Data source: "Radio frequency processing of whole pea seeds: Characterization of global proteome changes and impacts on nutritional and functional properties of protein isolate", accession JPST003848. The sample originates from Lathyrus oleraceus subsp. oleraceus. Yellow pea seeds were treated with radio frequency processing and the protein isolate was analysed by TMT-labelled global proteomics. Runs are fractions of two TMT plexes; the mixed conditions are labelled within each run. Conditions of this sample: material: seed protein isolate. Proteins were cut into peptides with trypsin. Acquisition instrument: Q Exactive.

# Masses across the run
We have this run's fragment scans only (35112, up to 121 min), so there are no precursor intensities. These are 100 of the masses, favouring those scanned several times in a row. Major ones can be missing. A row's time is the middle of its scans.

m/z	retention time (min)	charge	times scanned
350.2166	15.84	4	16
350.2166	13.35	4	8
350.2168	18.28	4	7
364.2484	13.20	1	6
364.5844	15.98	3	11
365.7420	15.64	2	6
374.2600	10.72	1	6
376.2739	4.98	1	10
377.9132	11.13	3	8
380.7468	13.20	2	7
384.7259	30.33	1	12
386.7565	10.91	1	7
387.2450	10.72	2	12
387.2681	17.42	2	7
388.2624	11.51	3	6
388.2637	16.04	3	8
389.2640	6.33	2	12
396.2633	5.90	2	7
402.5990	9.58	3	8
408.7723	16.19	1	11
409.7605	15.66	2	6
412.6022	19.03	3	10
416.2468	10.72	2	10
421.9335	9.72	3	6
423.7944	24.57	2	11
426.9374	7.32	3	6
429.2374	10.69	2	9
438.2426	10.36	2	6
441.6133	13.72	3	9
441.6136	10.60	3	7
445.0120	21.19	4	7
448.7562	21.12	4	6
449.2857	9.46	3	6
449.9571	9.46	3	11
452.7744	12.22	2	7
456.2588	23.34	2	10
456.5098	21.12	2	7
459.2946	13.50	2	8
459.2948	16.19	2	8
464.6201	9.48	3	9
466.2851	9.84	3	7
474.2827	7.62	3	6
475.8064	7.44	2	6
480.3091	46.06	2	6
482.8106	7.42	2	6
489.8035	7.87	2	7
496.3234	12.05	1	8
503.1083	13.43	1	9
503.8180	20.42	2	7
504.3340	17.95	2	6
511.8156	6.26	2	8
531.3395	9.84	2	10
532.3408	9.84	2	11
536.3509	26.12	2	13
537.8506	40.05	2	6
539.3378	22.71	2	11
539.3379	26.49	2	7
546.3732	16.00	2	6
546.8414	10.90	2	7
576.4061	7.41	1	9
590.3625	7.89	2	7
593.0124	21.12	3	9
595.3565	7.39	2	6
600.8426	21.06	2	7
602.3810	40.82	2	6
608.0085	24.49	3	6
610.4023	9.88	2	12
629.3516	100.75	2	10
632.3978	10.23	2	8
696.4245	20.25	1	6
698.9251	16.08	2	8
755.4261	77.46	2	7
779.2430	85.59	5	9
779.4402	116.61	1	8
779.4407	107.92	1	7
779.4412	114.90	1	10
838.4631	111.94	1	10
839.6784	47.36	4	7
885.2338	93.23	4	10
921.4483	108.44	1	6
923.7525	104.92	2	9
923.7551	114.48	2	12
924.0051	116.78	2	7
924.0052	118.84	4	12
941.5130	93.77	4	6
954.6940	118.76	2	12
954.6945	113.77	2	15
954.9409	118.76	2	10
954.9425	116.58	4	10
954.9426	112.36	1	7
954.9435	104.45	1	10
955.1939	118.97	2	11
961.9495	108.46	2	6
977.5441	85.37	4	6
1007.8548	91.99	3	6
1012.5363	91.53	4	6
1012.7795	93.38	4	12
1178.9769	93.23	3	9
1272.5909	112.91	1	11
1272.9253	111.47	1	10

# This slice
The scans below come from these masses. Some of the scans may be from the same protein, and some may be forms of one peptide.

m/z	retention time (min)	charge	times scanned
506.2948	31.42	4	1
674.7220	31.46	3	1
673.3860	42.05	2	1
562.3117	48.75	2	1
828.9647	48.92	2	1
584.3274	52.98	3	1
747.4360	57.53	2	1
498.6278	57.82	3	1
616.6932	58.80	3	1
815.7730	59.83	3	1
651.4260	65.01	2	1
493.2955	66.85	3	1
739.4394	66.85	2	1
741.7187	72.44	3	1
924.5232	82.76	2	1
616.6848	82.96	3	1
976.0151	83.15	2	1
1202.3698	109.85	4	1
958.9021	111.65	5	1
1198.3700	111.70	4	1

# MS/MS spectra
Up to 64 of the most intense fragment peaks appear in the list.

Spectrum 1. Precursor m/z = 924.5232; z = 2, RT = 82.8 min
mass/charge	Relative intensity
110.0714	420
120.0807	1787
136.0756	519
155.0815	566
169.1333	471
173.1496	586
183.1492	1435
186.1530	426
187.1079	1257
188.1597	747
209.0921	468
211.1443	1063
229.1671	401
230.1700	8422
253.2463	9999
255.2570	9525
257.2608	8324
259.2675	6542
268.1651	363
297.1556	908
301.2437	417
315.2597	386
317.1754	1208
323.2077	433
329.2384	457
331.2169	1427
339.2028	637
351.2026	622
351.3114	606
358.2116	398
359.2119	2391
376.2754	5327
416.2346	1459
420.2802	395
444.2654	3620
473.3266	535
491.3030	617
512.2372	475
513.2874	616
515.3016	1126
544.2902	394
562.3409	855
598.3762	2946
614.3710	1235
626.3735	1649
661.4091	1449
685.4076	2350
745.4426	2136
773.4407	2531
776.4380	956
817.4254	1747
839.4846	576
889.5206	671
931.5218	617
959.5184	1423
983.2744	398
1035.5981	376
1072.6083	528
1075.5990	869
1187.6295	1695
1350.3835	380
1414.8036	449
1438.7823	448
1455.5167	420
Ions assigned: F immonium 120.0807, cleaved tag 230.1700, internal GPL 268.1651, a1 331.2169, internal PLF 358.2116, b1 359.2119, y1 376.2754, b2 416.2346, y2 491.3030, b3 513.2874, internal PLFW 544.2902, y3 562.3409, a4 598.3762, b4 626.3735, y4 661.4091, a5 745.4426, b5 773.4407, y5 776.4380, y6 889.5206, a6 931.5218, b6 959.5184, b7 1072.6083, y7 1075.5990, b8 1187.6295, y10-H2O 1414.8036
Match: (tmt)-EGPLFWIDVADK(tmt)
How sure: secure, 99%
Next best: n/a

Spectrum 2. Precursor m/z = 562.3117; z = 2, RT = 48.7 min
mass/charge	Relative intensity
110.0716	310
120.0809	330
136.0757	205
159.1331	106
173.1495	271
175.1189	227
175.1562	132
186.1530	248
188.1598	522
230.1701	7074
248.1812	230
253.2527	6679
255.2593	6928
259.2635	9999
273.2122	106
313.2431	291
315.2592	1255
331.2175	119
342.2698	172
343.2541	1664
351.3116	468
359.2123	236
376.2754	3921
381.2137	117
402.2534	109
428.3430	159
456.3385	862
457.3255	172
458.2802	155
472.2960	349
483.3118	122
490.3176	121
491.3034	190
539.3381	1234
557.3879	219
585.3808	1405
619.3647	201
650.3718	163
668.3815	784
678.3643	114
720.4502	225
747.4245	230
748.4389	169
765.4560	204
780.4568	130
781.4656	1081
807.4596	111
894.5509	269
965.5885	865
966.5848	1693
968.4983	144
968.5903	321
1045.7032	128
Ions assigned: F immonium 120.0809, y1 175.1189, cleaved tag 230.1701, a1 331.2175, b1 359.2123, b2 472.2960, b3 619.3647, b4 747.4245
Match: (tmt)-ELFQMAR
How sure: uncertain, 45%
Next best: n/a

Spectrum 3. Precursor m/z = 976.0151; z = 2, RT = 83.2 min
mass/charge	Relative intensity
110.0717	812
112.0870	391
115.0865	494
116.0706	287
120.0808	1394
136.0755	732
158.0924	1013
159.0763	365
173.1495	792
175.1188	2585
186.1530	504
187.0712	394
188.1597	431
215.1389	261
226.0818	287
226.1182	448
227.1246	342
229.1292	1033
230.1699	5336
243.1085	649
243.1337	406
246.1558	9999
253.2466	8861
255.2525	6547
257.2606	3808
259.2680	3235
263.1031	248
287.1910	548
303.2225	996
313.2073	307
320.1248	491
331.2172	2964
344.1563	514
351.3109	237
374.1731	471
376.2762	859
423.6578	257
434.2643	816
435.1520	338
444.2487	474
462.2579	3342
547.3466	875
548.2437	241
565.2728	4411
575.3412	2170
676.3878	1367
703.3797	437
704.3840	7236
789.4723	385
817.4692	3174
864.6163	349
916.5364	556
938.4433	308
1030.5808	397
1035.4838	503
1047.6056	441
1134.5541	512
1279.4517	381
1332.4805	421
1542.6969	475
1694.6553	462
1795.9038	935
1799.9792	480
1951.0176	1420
Ions assigned: R-NH3 immonium 112.0870, F immonium 120.0808, y1-NH3 158.0924, internal DA-CO 159.0763, y1 175.1188, internal DA 187.0712, internal LE-CO 215.1389, y2-NH3 229.1292, cleaved tag 230.1699, internal NQ 243.1085, internal LE 243.1337, y2 246.1558, internal FD 263.1031, a1 303.2225, internal DGF 320.1248, b1 331.2172, y3-NH3 344.1563, internal MLE 374.1731, a2 434.2643, internal DGFD 435.1520, b2-H2O 444.2487, b2 462.2579, a3 547.3466, y5-NH3 548.2437, y5 565.2728, b3 575.3412, a4 676.3878, b4 704.3840, a5 789.4723, b5 817.4692, b6 916.5364, b7 1030.5808, y9 1035.4838, y10 1134.5541, p 1951.0176
Match: (tmt)-TMLEIVNQLDGFDAR
How sure: secure, 99%
Next best: n/a

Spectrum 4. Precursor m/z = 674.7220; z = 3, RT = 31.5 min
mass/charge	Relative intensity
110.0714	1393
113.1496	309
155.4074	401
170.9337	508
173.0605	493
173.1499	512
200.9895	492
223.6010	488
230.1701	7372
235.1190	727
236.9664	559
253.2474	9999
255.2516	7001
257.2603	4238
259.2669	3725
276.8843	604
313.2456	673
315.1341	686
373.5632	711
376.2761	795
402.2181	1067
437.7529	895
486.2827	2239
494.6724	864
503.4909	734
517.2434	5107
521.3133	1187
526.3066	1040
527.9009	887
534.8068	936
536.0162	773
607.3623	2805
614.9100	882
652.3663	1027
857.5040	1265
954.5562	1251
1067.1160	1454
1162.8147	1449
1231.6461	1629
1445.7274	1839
Ions assigned: H immonium 110.0714, cleaved tag 230.1701, y1 376.2761, b2 402.2181, b4++ 437.7529, b5++ 486.2827, b3 517.2434, y8++ 526.3066, b6++ 534.8068, y4 607.3623, y6 857.5040, y7 954.5562
Match: (tmt)-GDDK(tmt)PPPHLGSSK(tmt)
How sure: secure, 99%
Next best: n/a

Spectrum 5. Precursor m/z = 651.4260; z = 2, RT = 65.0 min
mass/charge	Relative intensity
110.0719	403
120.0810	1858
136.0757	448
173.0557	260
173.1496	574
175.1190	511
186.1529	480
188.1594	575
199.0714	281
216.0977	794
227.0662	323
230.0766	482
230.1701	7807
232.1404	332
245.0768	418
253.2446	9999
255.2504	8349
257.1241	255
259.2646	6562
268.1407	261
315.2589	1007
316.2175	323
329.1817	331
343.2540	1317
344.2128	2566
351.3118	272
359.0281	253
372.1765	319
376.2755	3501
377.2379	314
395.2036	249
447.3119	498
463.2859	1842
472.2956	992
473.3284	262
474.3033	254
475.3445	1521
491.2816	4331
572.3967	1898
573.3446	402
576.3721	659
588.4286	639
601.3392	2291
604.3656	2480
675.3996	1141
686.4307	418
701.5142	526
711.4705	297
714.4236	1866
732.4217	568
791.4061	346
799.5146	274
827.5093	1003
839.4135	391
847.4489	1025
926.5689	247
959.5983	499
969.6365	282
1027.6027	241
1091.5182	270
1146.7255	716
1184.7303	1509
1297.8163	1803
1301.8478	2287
Ions assigned: cleaved tag 230.1701, a1 315.2589, b1 343.2540, y1 376.2755, b2 472.2956, y2 475.3445, a3 573.3446, y3 588.4286, b3 601.3392, a4 686.4307, y4 701.5142, b4 714.4236, a5 799.5146, b5 827.5093, b6 926.5689, y6 959.5983, p 1301.8478
Match: (tmt)-IEELLVK(tmt)
How sure: uncertain, 50%
Next best: (tmt)-LEELLVK(tmt) - uncertain, 50%
Probably co-isolated: (tmt)-NFLAGEEDNVISQVERPVK(tmt)/4 at m/z 651.36, with b2 491.2816, y3 572.3967, b3 604.3656, b4 675.3996, b5 732.4217

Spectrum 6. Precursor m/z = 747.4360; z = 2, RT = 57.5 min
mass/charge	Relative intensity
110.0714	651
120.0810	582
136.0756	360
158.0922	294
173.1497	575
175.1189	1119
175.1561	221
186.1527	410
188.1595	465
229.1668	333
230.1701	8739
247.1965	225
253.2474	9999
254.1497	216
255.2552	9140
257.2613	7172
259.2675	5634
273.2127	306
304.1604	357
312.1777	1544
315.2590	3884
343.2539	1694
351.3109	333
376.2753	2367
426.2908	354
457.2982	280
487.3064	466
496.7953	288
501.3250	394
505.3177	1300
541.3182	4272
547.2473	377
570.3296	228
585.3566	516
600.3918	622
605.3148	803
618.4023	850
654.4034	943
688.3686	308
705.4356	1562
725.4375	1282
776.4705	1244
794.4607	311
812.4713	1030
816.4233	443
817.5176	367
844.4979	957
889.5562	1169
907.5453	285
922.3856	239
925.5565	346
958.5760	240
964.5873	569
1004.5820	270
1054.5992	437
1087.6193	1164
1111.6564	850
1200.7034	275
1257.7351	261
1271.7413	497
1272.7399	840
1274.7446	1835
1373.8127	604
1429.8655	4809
Ions assigned: cleaved tag 230.1701, a1 315.2590, b1 343.2539, y1 376.2753, b2-CH4SO 426.2908, y2-H2O 487.3064, y2 505.3177, b3-CH4SO 541.3182, y3-H2O 600.3918, b3 605.3148, y3 618.4023, b4-CH4SO 654.4034, y4 705.4356, b5-CH4SO 725.4375, y5 776.4705, b6-CH4SO 812.4713, y6 889.5562, b7-CH4SO 925.5565, y7 1004.5820, b8-CH4SO 1054.5992, y8-CH4SO 1087.6193
Match: (tmt)-IM(ox)DIASLEK(tmt)
How sure: secure, 99%
Next best: n/a

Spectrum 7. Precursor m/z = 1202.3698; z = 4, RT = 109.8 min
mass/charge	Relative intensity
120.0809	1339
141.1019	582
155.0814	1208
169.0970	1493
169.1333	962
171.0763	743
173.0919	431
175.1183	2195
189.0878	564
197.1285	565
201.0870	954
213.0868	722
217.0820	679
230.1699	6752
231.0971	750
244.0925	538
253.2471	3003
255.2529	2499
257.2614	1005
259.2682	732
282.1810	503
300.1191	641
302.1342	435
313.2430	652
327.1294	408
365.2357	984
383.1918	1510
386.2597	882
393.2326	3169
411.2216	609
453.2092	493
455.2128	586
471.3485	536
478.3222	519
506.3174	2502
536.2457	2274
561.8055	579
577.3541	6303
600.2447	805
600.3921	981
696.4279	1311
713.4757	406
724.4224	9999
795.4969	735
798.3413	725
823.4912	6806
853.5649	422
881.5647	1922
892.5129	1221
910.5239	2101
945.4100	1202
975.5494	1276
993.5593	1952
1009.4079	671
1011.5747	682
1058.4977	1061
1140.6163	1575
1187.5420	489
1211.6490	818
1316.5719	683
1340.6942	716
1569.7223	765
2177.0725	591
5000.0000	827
Ions assigned: F immonium 120.0809, internal PA-CO 141.1019, internal PG 155.0814, internal PA 169.0970, internal PV-CO 169.1333, internal ST-H2O 171.0763, internal EA-CO 173.0919, y1 175.1183, internal ST 189.0878, internal PV 197.1285, internal EA 201.0870, internal TE-H2O 213.0868, internal TD 217.0820, cleaved tag 230.1699, internal TE 231.0971, internal DQ 244.0925, internal PAI 282.1810, internal TEA 302.1342, a1 365.2357, internal PGID 383.1918, b1 393.2326, internal PAIE 411.2216, y3 453.2092, internal PVEE 455.2128, internal LK(tmt) 471.3485, a2 478.3222, b2 506.3174, y4-CH4SO 536.2457, b3 577.3541, y4 600.2447, internal ELK(tmt) 600.3921, a4 696.4279, internal IELK(tmt) 713.4757, b4 724.4224, a5 795.4969, y6-CH4SO 798.3413, b5 823.4912, internal PAIELK(tmt) 881.5647, b6-H2O 892.5129, b6 910.5239, y7-CH4SO 945.4100, b7-H2O 993.5593, y7 1009.4079, b7 1011.5747, y8-CH4SO 1058.4977, b8 1140.6163, y9-CH4SO 1187.5420, b9 1211.6490, y10-CH4SO 1316.5719, b10 1340.6942, y13-CH4SO 1569.7223
Match: (tmt)-YIAFVSTEAETDQPAIELK(tmt)PGIDLLGPVEEIFFDM(ox)YDR
How sure: probable, 90%
Next best: n/a

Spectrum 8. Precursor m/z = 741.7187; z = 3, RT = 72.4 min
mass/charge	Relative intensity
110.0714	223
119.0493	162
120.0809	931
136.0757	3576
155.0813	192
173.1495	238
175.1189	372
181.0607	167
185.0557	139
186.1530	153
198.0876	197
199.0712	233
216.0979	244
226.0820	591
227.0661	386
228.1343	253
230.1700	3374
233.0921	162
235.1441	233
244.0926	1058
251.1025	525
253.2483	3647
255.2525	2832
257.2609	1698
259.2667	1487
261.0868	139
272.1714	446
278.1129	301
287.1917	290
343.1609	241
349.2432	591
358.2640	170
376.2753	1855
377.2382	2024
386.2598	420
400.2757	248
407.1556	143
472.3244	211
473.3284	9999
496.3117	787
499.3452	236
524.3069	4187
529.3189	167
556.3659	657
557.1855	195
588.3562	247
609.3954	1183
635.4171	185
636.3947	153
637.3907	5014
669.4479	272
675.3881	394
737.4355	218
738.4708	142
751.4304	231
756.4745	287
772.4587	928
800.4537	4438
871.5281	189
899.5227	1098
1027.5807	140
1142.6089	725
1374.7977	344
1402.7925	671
Ions assigned: F immonium 120.0809, Y immonium 136.0757, internal QD-CO 216.0979, internal VQ 228.1343, cleaved tag 230.1700, internal QD 244.0926, internal YN 278.1129, internal VQD 343.1609, a1 349.2432, y1-H2O 358.2640, y1 376.2753, b1 377.2382, internal QDY 407.1556, y2 473.3284, a2 496.3117, b2 524.3069, y3 588.3562, a3 609.3954, b3 637.3907, y4 675.3881, a4 772.4587, b4 800.4537, a5 871.5281, b5 899.5227, b6 1027.5807, b7 1142.6089
Match: (tmt)-FFIYVQDYNESDPK(tmt)
How sure: secure, 98%
Next best: n/a

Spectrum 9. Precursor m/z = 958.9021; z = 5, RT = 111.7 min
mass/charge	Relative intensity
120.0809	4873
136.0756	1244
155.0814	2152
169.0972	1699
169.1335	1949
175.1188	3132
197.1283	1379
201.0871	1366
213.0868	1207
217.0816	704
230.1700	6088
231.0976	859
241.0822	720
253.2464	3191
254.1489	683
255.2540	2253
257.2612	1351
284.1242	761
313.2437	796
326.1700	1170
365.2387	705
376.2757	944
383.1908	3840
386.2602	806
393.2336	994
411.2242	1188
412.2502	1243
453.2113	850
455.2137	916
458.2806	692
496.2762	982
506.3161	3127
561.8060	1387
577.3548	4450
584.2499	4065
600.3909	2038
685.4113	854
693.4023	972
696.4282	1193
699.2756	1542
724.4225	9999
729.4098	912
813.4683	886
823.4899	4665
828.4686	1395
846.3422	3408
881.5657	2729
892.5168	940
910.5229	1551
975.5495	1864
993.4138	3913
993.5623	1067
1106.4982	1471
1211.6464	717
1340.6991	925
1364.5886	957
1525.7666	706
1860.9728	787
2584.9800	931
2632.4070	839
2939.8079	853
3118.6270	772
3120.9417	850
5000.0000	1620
Against scan 7, this peptide measures about 15.98 Da lighter. Shared peaks include scan 7's b3, b4, b5, b6, b9, b10, y1 and y3. Shifted by that mass: that scan's y7 to 993.4138.
Ions assigned: F immonium 120.0809, Y immonium 136.0756, internal PG 155.0814, internal PA 169.0972, internal PV-CO 169.1335, y1 175.1188, internal PV 197.1283, internal EA 201.0871, internal TE-H2O 213.0868, internal TD 217.0816, cleaved tag 230.1700, internal TE 231.0976, internal GPV 254.1489, internal PVE 326.1700, a1 365.2387, internal PGID 383.1908, b1 393.2336, internal PAIE 411.2242, y3 453.2113, internal PVEE 455.2137, internal PGIDL 496.2762, b2 506.3161, b3 577.3548, y4 584.2499, internal ELK(tmt) 600.3909, a4 696.4282, y5 699.2756, b4 724.4225, b5 823.4899, y6 846.3422, internal PAIELK(tmt) 881.5657, b6-H2O 892.5168, b6 910.5229, y7 993.4138, b7-H2O 993.5623, y8 1106.4982, b9 1211.6464, b10 1340.6991, y10 1364.5886
Match: (tmt)-YIAFVSTEAETDQPAIELK(tmt)PGIDLLGPVEEIFFDMYDR
How sure: probable, 90%
Next best: n/a

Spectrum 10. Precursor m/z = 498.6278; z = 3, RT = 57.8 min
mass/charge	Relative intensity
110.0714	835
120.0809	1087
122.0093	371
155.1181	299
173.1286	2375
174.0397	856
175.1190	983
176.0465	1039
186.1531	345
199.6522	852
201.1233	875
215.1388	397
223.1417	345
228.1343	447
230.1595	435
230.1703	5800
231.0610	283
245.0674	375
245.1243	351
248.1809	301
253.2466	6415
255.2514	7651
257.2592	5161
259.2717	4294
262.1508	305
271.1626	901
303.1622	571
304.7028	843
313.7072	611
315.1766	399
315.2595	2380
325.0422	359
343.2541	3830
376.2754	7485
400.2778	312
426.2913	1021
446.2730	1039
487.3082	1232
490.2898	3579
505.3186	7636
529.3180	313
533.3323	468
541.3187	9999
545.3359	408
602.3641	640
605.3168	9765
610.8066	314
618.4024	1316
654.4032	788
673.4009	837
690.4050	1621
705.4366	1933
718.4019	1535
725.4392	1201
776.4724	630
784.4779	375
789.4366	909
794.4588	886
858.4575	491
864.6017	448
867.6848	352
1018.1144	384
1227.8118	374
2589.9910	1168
The same neutral mass as scan 6, in a different charge state and at about the same time. The peaks in common include scan 6's b1, b3, y1, y2, y3, y4 and y5.
Ions assigned: cleaved tag 230.1703, a1 315.2595, b1 343.2541, y1 376.2754, b2-CH4SO 426.2913, y2-H2O 487.3082, b2 490.2898, y2 505.3186, b3-CH4SO 541.3187, b3 605.3168, y3 618.4024, b4-CH4SO 654.4032, a4 690.4050, y4 705.4366, b4 718.4019, b5-CH4SO 725.4392, y5 776.4724, b5 789.4366, b6-H2O 858.4575
Match: (tmt)-IM(ox)DIASLEK(tmt)
How sure: secure, 99%
Next best: n/a

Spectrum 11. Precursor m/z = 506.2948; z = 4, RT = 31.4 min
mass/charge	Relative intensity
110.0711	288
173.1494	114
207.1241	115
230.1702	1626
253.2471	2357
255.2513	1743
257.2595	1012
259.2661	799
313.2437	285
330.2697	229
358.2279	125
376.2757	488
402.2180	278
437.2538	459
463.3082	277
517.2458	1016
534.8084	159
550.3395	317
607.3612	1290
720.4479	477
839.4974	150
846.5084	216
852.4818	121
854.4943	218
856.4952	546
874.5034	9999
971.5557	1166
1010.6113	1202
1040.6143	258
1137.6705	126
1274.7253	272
The same neutral mass as scan 4, in a different charge state and at about the same time. The peaks in common include that scan's b2, b3, b6++, y1 and y4.
Ions assigned: H immonium 110.0711, cleaved tag 230.1702, y1 376.2757, b2 402.2180, y2 463.3082, b3 517.2458, b6++ 534.8084, y3 550.3395, y4 607.3612, y5 720.4479, y6-H2O 839.4974, a4 846.5084, b4-H2O 856.4952, b4 874.5034, b5 971.5557
Match: (tmt)-GDDK(tmt)PPPHLGSSK(tmt)
How sure: secure, 99%
Next best: n/a

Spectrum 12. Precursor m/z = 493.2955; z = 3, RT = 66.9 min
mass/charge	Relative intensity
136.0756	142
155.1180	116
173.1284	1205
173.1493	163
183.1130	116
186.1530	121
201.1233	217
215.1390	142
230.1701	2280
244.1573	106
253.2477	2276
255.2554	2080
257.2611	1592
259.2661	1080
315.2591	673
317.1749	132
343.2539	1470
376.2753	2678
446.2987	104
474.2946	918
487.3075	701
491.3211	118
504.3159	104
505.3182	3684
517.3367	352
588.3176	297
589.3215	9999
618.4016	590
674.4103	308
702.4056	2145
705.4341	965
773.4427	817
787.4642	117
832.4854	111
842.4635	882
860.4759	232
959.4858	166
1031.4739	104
Relative to scan 6, the neutral mass is about 15.99 Da lighter. Recurring here: scan 6's b1, y1, y2, y3 and y4. Shifted by that mass: scan 6's b3 to 589.3215.
Ions assigned: internal SL-CO 173.1284, internal SL-H2O 183.1130, internal SL 201.1233, cleaved tag 230.1701, y2-H2O++ 244.1573, a1 315.2591, b1 343.2539, y1 376.2753, a2 446.2987, b2 474.2946, y2-H2O 487.3075, y2 505.3182, b3 589.3215, y3 618.4016, a4 674.4103, b4 702.4056, y4 705.4341, b5 773.4427, a6 832.4854, b6-H2O 842.4635, b6 860.4759
Match: (tmt)-IMDIASLEK(tmt)
How sure: secure, 99%
Next best: n/a

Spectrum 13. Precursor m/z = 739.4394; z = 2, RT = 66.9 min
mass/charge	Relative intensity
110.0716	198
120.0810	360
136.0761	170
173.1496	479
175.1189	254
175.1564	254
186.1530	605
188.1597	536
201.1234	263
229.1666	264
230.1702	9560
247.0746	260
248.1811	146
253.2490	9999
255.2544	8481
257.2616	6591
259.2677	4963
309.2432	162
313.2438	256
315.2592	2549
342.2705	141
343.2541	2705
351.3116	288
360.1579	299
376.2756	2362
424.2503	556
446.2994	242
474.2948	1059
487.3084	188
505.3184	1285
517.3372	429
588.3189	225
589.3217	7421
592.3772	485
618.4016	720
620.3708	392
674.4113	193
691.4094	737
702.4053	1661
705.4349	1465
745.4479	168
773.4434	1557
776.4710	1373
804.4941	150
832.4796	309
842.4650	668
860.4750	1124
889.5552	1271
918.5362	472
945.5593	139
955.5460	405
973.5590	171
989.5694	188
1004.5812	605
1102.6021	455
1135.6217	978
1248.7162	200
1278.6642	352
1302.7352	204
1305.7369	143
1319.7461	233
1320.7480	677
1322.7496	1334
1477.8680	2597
Same neutral mass as scan 12, in a different charge state and at about the same time. Shared peaks include that scan's b3, b4, b5, b6, y1, y2, y3 and y4.
Ions assigned: cleaved tag 230.1702, a1 315.2592, b1 343.2541, internal MDI 360.1579, y1 376.2756, a2 446.2994, b2 474.2948, y2-H2O 487.3084, y2 505.3184, b3 589.3217, y3 618.4016, a4 674.4113, b4 702.4053, y4 705.4349, a5 745.4479, b5 773.4434, y5 776.4710, a6 832.4796, b6-H2O 842.4650, b6 860.4750, y6 889.5552, a7 945.5593, b7-H2O 955.5460, b7 973.5590, y7 1004.5812, b8 1102.6021, y8 1135.6217, p 1477.8680
Match: (tmt)-IMDIASLEK(tmt)
How sure: secure, 99%
Next best: n/a

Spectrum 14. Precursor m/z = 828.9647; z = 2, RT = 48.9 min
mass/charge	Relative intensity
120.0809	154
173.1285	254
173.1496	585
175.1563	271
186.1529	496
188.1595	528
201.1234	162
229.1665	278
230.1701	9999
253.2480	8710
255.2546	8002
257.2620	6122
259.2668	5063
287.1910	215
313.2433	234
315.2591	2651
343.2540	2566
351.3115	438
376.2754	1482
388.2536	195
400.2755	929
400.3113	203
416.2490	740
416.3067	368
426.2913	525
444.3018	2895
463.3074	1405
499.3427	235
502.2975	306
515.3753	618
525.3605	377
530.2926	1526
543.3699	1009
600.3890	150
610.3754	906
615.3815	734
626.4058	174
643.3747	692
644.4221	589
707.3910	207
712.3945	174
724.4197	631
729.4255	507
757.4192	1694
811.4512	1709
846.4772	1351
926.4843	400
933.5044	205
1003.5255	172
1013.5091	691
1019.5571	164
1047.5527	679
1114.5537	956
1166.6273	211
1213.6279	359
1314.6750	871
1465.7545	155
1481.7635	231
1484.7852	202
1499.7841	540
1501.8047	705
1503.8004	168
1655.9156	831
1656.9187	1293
Ions assigned: F immonium 120.0809, cleaved tag 230.1701, a1 315.2591, b1 343.2540, y1 376.2754, a2 416.3067, b2-H2O 426.2913, b2 444.3018, y2 463.3074, a3 515.3753, b3-H2O 525.3605, b3 543.3699, y3 610.3754, b4-H2O 626.4058, b4 644.4221, y4-NH3 707.3910, y4 724.4197, y5 811.4512, b6 846.4772, y6 926.4843, b7 933.5044, y7 1013.5091, a8 1019.5571, b8 1047.5527, y8 1114.5537, y9 1213.6279, y10 1314.6750, p 1656.9187
Match: (tmt)-ITVTSDSNFSK(tmt)
How sure: secure, 99%
Next best: n/a

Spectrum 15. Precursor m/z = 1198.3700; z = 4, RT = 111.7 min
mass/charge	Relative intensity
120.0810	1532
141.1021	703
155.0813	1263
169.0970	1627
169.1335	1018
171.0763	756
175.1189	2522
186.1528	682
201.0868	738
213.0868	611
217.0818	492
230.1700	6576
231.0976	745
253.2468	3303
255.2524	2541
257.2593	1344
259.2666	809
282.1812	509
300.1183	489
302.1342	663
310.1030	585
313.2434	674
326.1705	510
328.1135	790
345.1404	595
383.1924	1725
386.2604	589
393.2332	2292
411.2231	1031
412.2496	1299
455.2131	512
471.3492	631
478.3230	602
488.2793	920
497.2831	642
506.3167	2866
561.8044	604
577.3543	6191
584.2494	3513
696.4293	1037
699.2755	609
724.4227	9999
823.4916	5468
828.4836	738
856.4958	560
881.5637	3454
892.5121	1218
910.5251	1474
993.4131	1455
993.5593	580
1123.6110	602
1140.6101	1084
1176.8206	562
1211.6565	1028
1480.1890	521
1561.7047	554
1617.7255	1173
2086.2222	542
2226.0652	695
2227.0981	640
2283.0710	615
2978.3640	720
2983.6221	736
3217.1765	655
Same neutral mass as scan 9, at another charge and at about the same time. The peaks in common include that scan's b4, b5, b6, b9, y1, y4, y5 and y7.
Ions assigned: F immonium 120.0810, internal PA-CO 141.1021, internal PG 155.0813, internal PA 169.0970, y1 175.1189, internal EA 201.0868, internal TE-H2O 213.0868, internal TD 217.0818, cleaved tag 230.1700, internal TE 231.0976, internal PAI 282.1812, internal TEA 302.1342, internal PVE 326.1705, internal TDQ 345.1404, internal PGID 383.1924, b1 393.2332, internal PAIE 411.2231, internal PVEE 455.2131, internal LK(tmt) 471.3492, a2 478.3230, b2 506.3167, b3 577.3543, y4 584.2494, a4 696.4293, y5 699.2755, b4 724.4227, b5 823.4916, internal PAIELK(tmt) 881.5637, b6-H2O 892.5121, b6 910.5251, y7 993.4131, b7-H2O 993.5593, b8 1140.6101, b9 1211.6565, y13 1617.7255, y19 2226.0652
Match: (tmt)-YIAFVSTEAETDQPAIELK(tmt)PGIDLLGPVEEIFFDMYDR
How sure: probable, 90%
Next best: n/a

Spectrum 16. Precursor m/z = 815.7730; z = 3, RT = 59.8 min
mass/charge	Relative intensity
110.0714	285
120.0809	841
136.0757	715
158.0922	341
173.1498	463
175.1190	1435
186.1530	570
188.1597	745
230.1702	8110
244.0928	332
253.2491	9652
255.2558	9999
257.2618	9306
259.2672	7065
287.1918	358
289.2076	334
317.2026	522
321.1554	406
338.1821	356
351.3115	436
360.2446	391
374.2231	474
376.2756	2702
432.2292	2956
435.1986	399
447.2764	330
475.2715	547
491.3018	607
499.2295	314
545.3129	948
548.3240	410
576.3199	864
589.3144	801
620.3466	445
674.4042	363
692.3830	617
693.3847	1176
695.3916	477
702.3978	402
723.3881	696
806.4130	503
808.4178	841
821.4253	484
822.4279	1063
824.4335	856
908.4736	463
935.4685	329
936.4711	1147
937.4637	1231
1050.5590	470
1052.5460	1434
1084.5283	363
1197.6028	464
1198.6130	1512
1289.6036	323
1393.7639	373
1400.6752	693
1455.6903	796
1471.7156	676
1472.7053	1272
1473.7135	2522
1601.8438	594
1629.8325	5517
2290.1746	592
Ions assigned: F immonium 120.0809, cleaved tag 230.1702, b1 287.1918, b2 374.2231, y1 376.2756, a3 447.2764, b3 475.2715, y2 491.3018, a4 548.3240, b4 576.3199, y3 620.3466, a5 695.3916, b5 723.3881, b6 824.4335, b8 1052.5460, y8 1393.7639, a11 1601.8438, b11 1629.8325
Match: [+229.1629]-GSTTFTIDC[+45.9877]AK[+229.1629]PVEDK[+229.1629]
How sure: probable, 90%
Next best: n/a
Probably co-isolated: (tmt)-SDLFENLQNYR/2 at m/z 814.42, with y1 175.1190, y2 338.1821, b2 432.2292, b3 545.3129, b4 692.3830, b5 821.4253, b6 935.4685

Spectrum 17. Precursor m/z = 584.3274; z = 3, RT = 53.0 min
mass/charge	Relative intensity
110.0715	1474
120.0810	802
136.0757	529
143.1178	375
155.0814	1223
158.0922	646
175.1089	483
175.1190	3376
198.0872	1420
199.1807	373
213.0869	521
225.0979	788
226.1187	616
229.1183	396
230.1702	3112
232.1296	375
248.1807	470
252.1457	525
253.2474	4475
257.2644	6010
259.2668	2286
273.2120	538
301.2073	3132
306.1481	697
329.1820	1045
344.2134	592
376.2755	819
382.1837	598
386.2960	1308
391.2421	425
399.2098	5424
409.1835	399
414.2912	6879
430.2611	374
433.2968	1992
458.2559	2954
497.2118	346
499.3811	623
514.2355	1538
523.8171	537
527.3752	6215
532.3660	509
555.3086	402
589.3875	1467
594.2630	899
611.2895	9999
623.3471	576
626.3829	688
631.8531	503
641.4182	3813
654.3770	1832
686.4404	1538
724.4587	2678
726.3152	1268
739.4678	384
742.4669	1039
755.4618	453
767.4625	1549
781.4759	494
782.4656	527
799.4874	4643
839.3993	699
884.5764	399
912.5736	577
Ions assigned: H immonium 110.0715, y1-NH3 158.0922, y1 175.1190, internal DP 213.0869, internal SH 225.0979, internal ID 229.1183, cleaved tag 230.1702, a1 273.2120, b1 301.2073, y5++ 306.1481, internal INT 329.1820, y3-NH3 382.1837, a2 386.2960, y3 399.2098, b2 414.2912, y4-NH3 497.2118, a3 499.3811, y4 514.2355, b3 527.3752, y5-NH3 594.2630, y5 611.2895, b4 641.4182, b5-H2O 724.4587, y6 726.3152, b5 742.4669, b6-H2O 781.4759, b6-NH3 782.4656, b6 799.4874, y7 839.3993, a7 884.5764, b7 912.5736
Match: (tmt)-ALINTGLIDPDSHR
How sure: secure, 99%
Next best: n/a
Probably co-isolated: (tmt)-NNPVLIGEPGVGK(tmt)/3 at m/z 584.69, with y1 376.2755, y2 433.2968, b2 458.2559, y3 532.3660, b3 555.3086, y4 589.3875, b4 654.3770, y5 686.4404, b5 767.4625

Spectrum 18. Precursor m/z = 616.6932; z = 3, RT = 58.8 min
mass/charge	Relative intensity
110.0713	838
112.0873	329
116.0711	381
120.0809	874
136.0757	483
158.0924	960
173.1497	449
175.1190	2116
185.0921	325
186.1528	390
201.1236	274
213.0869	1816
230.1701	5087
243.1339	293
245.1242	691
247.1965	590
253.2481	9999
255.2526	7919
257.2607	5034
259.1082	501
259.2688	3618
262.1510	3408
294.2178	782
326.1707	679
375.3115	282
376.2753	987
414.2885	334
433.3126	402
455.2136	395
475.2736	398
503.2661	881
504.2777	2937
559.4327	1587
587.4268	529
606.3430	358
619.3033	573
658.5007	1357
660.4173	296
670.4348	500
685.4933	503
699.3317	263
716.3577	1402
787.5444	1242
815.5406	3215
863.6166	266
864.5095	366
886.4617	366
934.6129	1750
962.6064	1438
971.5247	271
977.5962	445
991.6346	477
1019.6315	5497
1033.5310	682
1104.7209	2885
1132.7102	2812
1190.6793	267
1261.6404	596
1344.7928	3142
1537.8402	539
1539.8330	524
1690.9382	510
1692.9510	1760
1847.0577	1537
Ions assigned: R-NH3 immonium 112.0873, F immonium 120.0809, y1-NH3 158.0924, y1 175.1190, cleaved tag 230.1701, y2-NH3 245.1242, y2 262.1510, b1++ 294.2178, internal LPD 326.1707, internal PDLE 455.2136, y4 504.2777, a1 559.4327, b1 587.4268, y5 619.3033, a2 658.5007, y6-NH3 699.3317, y6 716.3577, a3 787.5444, b3 815.5406, y8 886.4617, a4 934.6129, b4 962.6064, a5 991.6346, b5 1019.6315, y9 1033.5310, a6 1104.7209, b6 1132.7102, y11 1261.6404, b8 1344.7928
Match: (tmt)-K(tmt)VEFGLPDLESR
How sure: secure, 99%
Next best: n/a

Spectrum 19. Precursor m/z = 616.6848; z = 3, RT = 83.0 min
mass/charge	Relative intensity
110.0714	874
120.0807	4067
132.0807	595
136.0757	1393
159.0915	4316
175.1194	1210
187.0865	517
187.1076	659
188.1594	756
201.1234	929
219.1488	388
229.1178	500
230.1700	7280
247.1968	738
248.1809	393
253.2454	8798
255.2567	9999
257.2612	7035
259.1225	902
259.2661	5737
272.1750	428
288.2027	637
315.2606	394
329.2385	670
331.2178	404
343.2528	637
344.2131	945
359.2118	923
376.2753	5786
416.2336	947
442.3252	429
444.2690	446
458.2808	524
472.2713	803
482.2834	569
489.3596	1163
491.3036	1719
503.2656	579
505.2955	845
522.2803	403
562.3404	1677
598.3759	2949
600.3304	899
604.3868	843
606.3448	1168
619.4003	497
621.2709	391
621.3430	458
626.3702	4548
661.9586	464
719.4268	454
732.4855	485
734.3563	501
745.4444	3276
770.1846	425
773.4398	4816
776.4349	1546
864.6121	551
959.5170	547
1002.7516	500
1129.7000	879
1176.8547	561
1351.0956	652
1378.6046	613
Same neutral mass as scan 1, at another charge and at about the same time. Shared peaks include that scan's b2, b4, b5, b6, y1, y2, y3 and y5.
Ions assigned: F immonium 120.0807, W immonium 159.0915, cleaved tag 230.1700, a1 331.2178, b1 359.2118, y1 376.2753, b2 416.2336, y2 491.3036, y3 562.3404, a4 598.3759, b4 626.3702, a5 745.4444, b5 773.4398, y5 776.4349, b6 959.5170
Match: (tmt)-EGPLFWIDVADK(tmt)
How sure: secure, 99%
Next best: n/a

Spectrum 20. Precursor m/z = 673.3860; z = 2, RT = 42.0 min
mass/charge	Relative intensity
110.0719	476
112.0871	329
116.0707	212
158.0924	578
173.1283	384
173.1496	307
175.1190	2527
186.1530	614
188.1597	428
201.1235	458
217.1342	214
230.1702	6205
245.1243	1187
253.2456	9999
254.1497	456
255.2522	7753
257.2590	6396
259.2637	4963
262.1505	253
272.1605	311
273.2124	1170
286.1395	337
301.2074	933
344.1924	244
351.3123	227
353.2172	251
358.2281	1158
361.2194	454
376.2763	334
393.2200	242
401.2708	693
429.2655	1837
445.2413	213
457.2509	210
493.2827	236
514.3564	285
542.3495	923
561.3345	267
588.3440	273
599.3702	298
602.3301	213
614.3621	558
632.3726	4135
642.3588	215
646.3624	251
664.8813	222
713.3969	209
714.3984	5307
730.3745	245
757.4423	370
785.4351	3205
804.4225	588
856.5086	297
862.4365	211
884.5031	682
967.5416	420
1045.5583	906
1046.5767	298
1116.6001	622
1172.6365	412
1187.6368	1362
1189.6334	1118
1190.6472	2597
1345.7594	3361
Ions assigned: R-NH3 immonium 112.0871, y1-NH3 158.0924, y1 175.1190, cleaved tag 230.1702, y2-NH3 245.1243, internal AVT-H2O 254.1497, y2 262.1505, internal AVT 272.1605, a1 273.2124, internal LGD 286.1395, b1 301.2074, y3-NH3 344.1924, b2 358.2281, y3 361.2194, a3 401.2708, b3 429.2655, y4-NH3 445.2413, a4 514.3564, b4 542.3495, y5 561.3345, b5 599.3702, y6-H2O 614.3621, y6 632.3726, b6 714.3984, y7-NH3 730.3745, a7 757.4423, b7 785.4351, y8 804.4225, a8 856.5086, b8 884.5031, b9-H2O 967.5416, y11 1045.5583, p 1345.7594
Match: (tmt)-AGALGDAVTVSR
How sure: secure, 99%
Next best: n/a

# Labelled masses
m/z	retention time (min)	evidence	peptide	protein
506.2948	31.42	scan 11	(tmt)-GDDK(tmt)PPPHLGSSK(tmt)	Guanosine nucleotide diphosphate dissociation inhibitor (A0A9D4VKR1)
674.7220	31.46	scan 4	(tmt)-GDDK(tmt)PPPHLGSSK(tmt)	Guanosine nucleotide diphosphate dissociation inhibitor (A0A9D4VKR1)
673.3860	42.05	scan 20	(tmt)-AGALGDAVTVSR	Large ribosomal subunit protein eL22 (A0A9D4W9C9)
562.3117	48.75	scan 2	(tmt)-ELFQMAR (only a guess)	26S proteasome regulatory subunit 7 (A0A9D4XKM9), if the peptide is right
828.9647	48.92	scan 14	(tmt)-ITVTSDSNFSK(tmt)	Large ribosomal subunit protein eL22 (A0A9D4W9C9)
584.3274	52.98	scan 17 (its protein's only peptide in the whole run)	(tmt)-ALINTGLIDPDSHR	Beta-grasp domain-containing protein (A0A9D5B5P0) (rests on one peptide)
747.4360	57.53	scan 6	(tmt)-IM(ox)DIASLEK(tmt)	Large ribosomal subunit protein eL22 (A0A9D4W9C9)
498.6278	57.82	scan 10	(tmt)-IM(ox)DIASLEK(tmt)	Large ribosomal subunit protein eL22 (A0A9D4W9C9)
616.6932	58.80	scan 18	(tmt)-K(tmt)VEFGLPDLESR	26S proteasome regulatory subunit 7 (A0A9D4XKM9)
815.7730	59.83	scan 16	[+229.1629]-GSTTFTIDC[+45.9877]AK[+229.1629]PVEDK[+229.1629]	Large ribosomal subunit protein eL22 (A0A9D4W9C9)
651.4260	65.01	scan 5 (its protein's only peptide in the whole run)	(tmt)-IEELLVK(tmt) (I or L uncertain)	DUF6817 domain-containing protein (A0A9D5A9B5) (rests on one peptide)
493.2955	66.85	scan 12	(tmt)-IMDIASLEK(tmt)	Large ribosomal subunit protein eL22 (A0A9D4W9C9)
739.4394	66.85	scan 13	(tmt)-IMDIASLEK(tmt)	Large ribosomal subunit protein eL22 (A0A9D4W9C9)
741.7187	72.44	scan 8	(tmt)-FFIYVQDYNESDPK(tmt)	Guanosine nucleotide diphosphate dissociation inhibitor (A0A9D4VKR1)
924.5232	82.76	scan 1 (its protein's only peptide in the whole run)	(tmt)-EGPLFWIDVADK(tmt)	Acetylornithine deacetylase (A0A9D4YHB1) (rests on one peptide)
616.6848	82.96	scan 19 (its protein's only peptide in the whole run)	(tmt)-EGPLFWIDVADK(tmt)	Acetylornithine deacetylase (A0A9D4YHB1) (rests on one peptide)
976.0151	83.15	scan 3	(tmt)-TMLEIVNQLDGFDAR	26S proteasome regulatory subunit 7 (A0A9D4XKM9)
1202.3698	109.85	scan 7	(tmt)-YIAFVSTEAETDQPAIELK(tmt)PGIDLLGPVEEIFFDM(ox)YDR	Guanosine nucleotide diphosphate dissociation inhibitor (A0A9D4VKR1)
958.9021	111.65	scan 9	(tmt)-YIAFVSTEAETDQPAIELK(tmt)PGIDLLGPVEEIFFDMYDR	Guanosine nucleotide diphosphate dissociation inhibitor (A0A9D4VKR1)
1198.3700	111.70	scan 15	(tmt)-YIAFVSTEAETDQPAIELK(tmt)PGIDLLGPVEEIFFDMYDR	Guanosine nucleotide diphosphate dissociation inhibitor (A0A9D4VKR1)

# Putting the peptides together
- Scans 3 and 18: 2 peptides of 26S proteasome regulatory subunit 7 (KIW84_045619, A0A9D4XKM9). These scans cover residues 291-305 and 333-344 of its 426 residues. Scan 2 may belong here too.
- Scans 4, 7, 8, 9, 11 and 15: 3 peptides of Guanosine nucleotide diphosphate dissociation inhibitor (KIW84_071644, A0A9D4VKR1). These scans cover residues 57-69, 142-155 and 350-387 of its 444 residues.
- Scans 6, 10, 12, 13, 14, 16 and 20: 4 peptides of Large ribosomal subunit protein eL22 (KIW84_064087, A0A9D4W9C9). These scans cover residues 15-39, 51-62 and 67-77 of its 125 residues.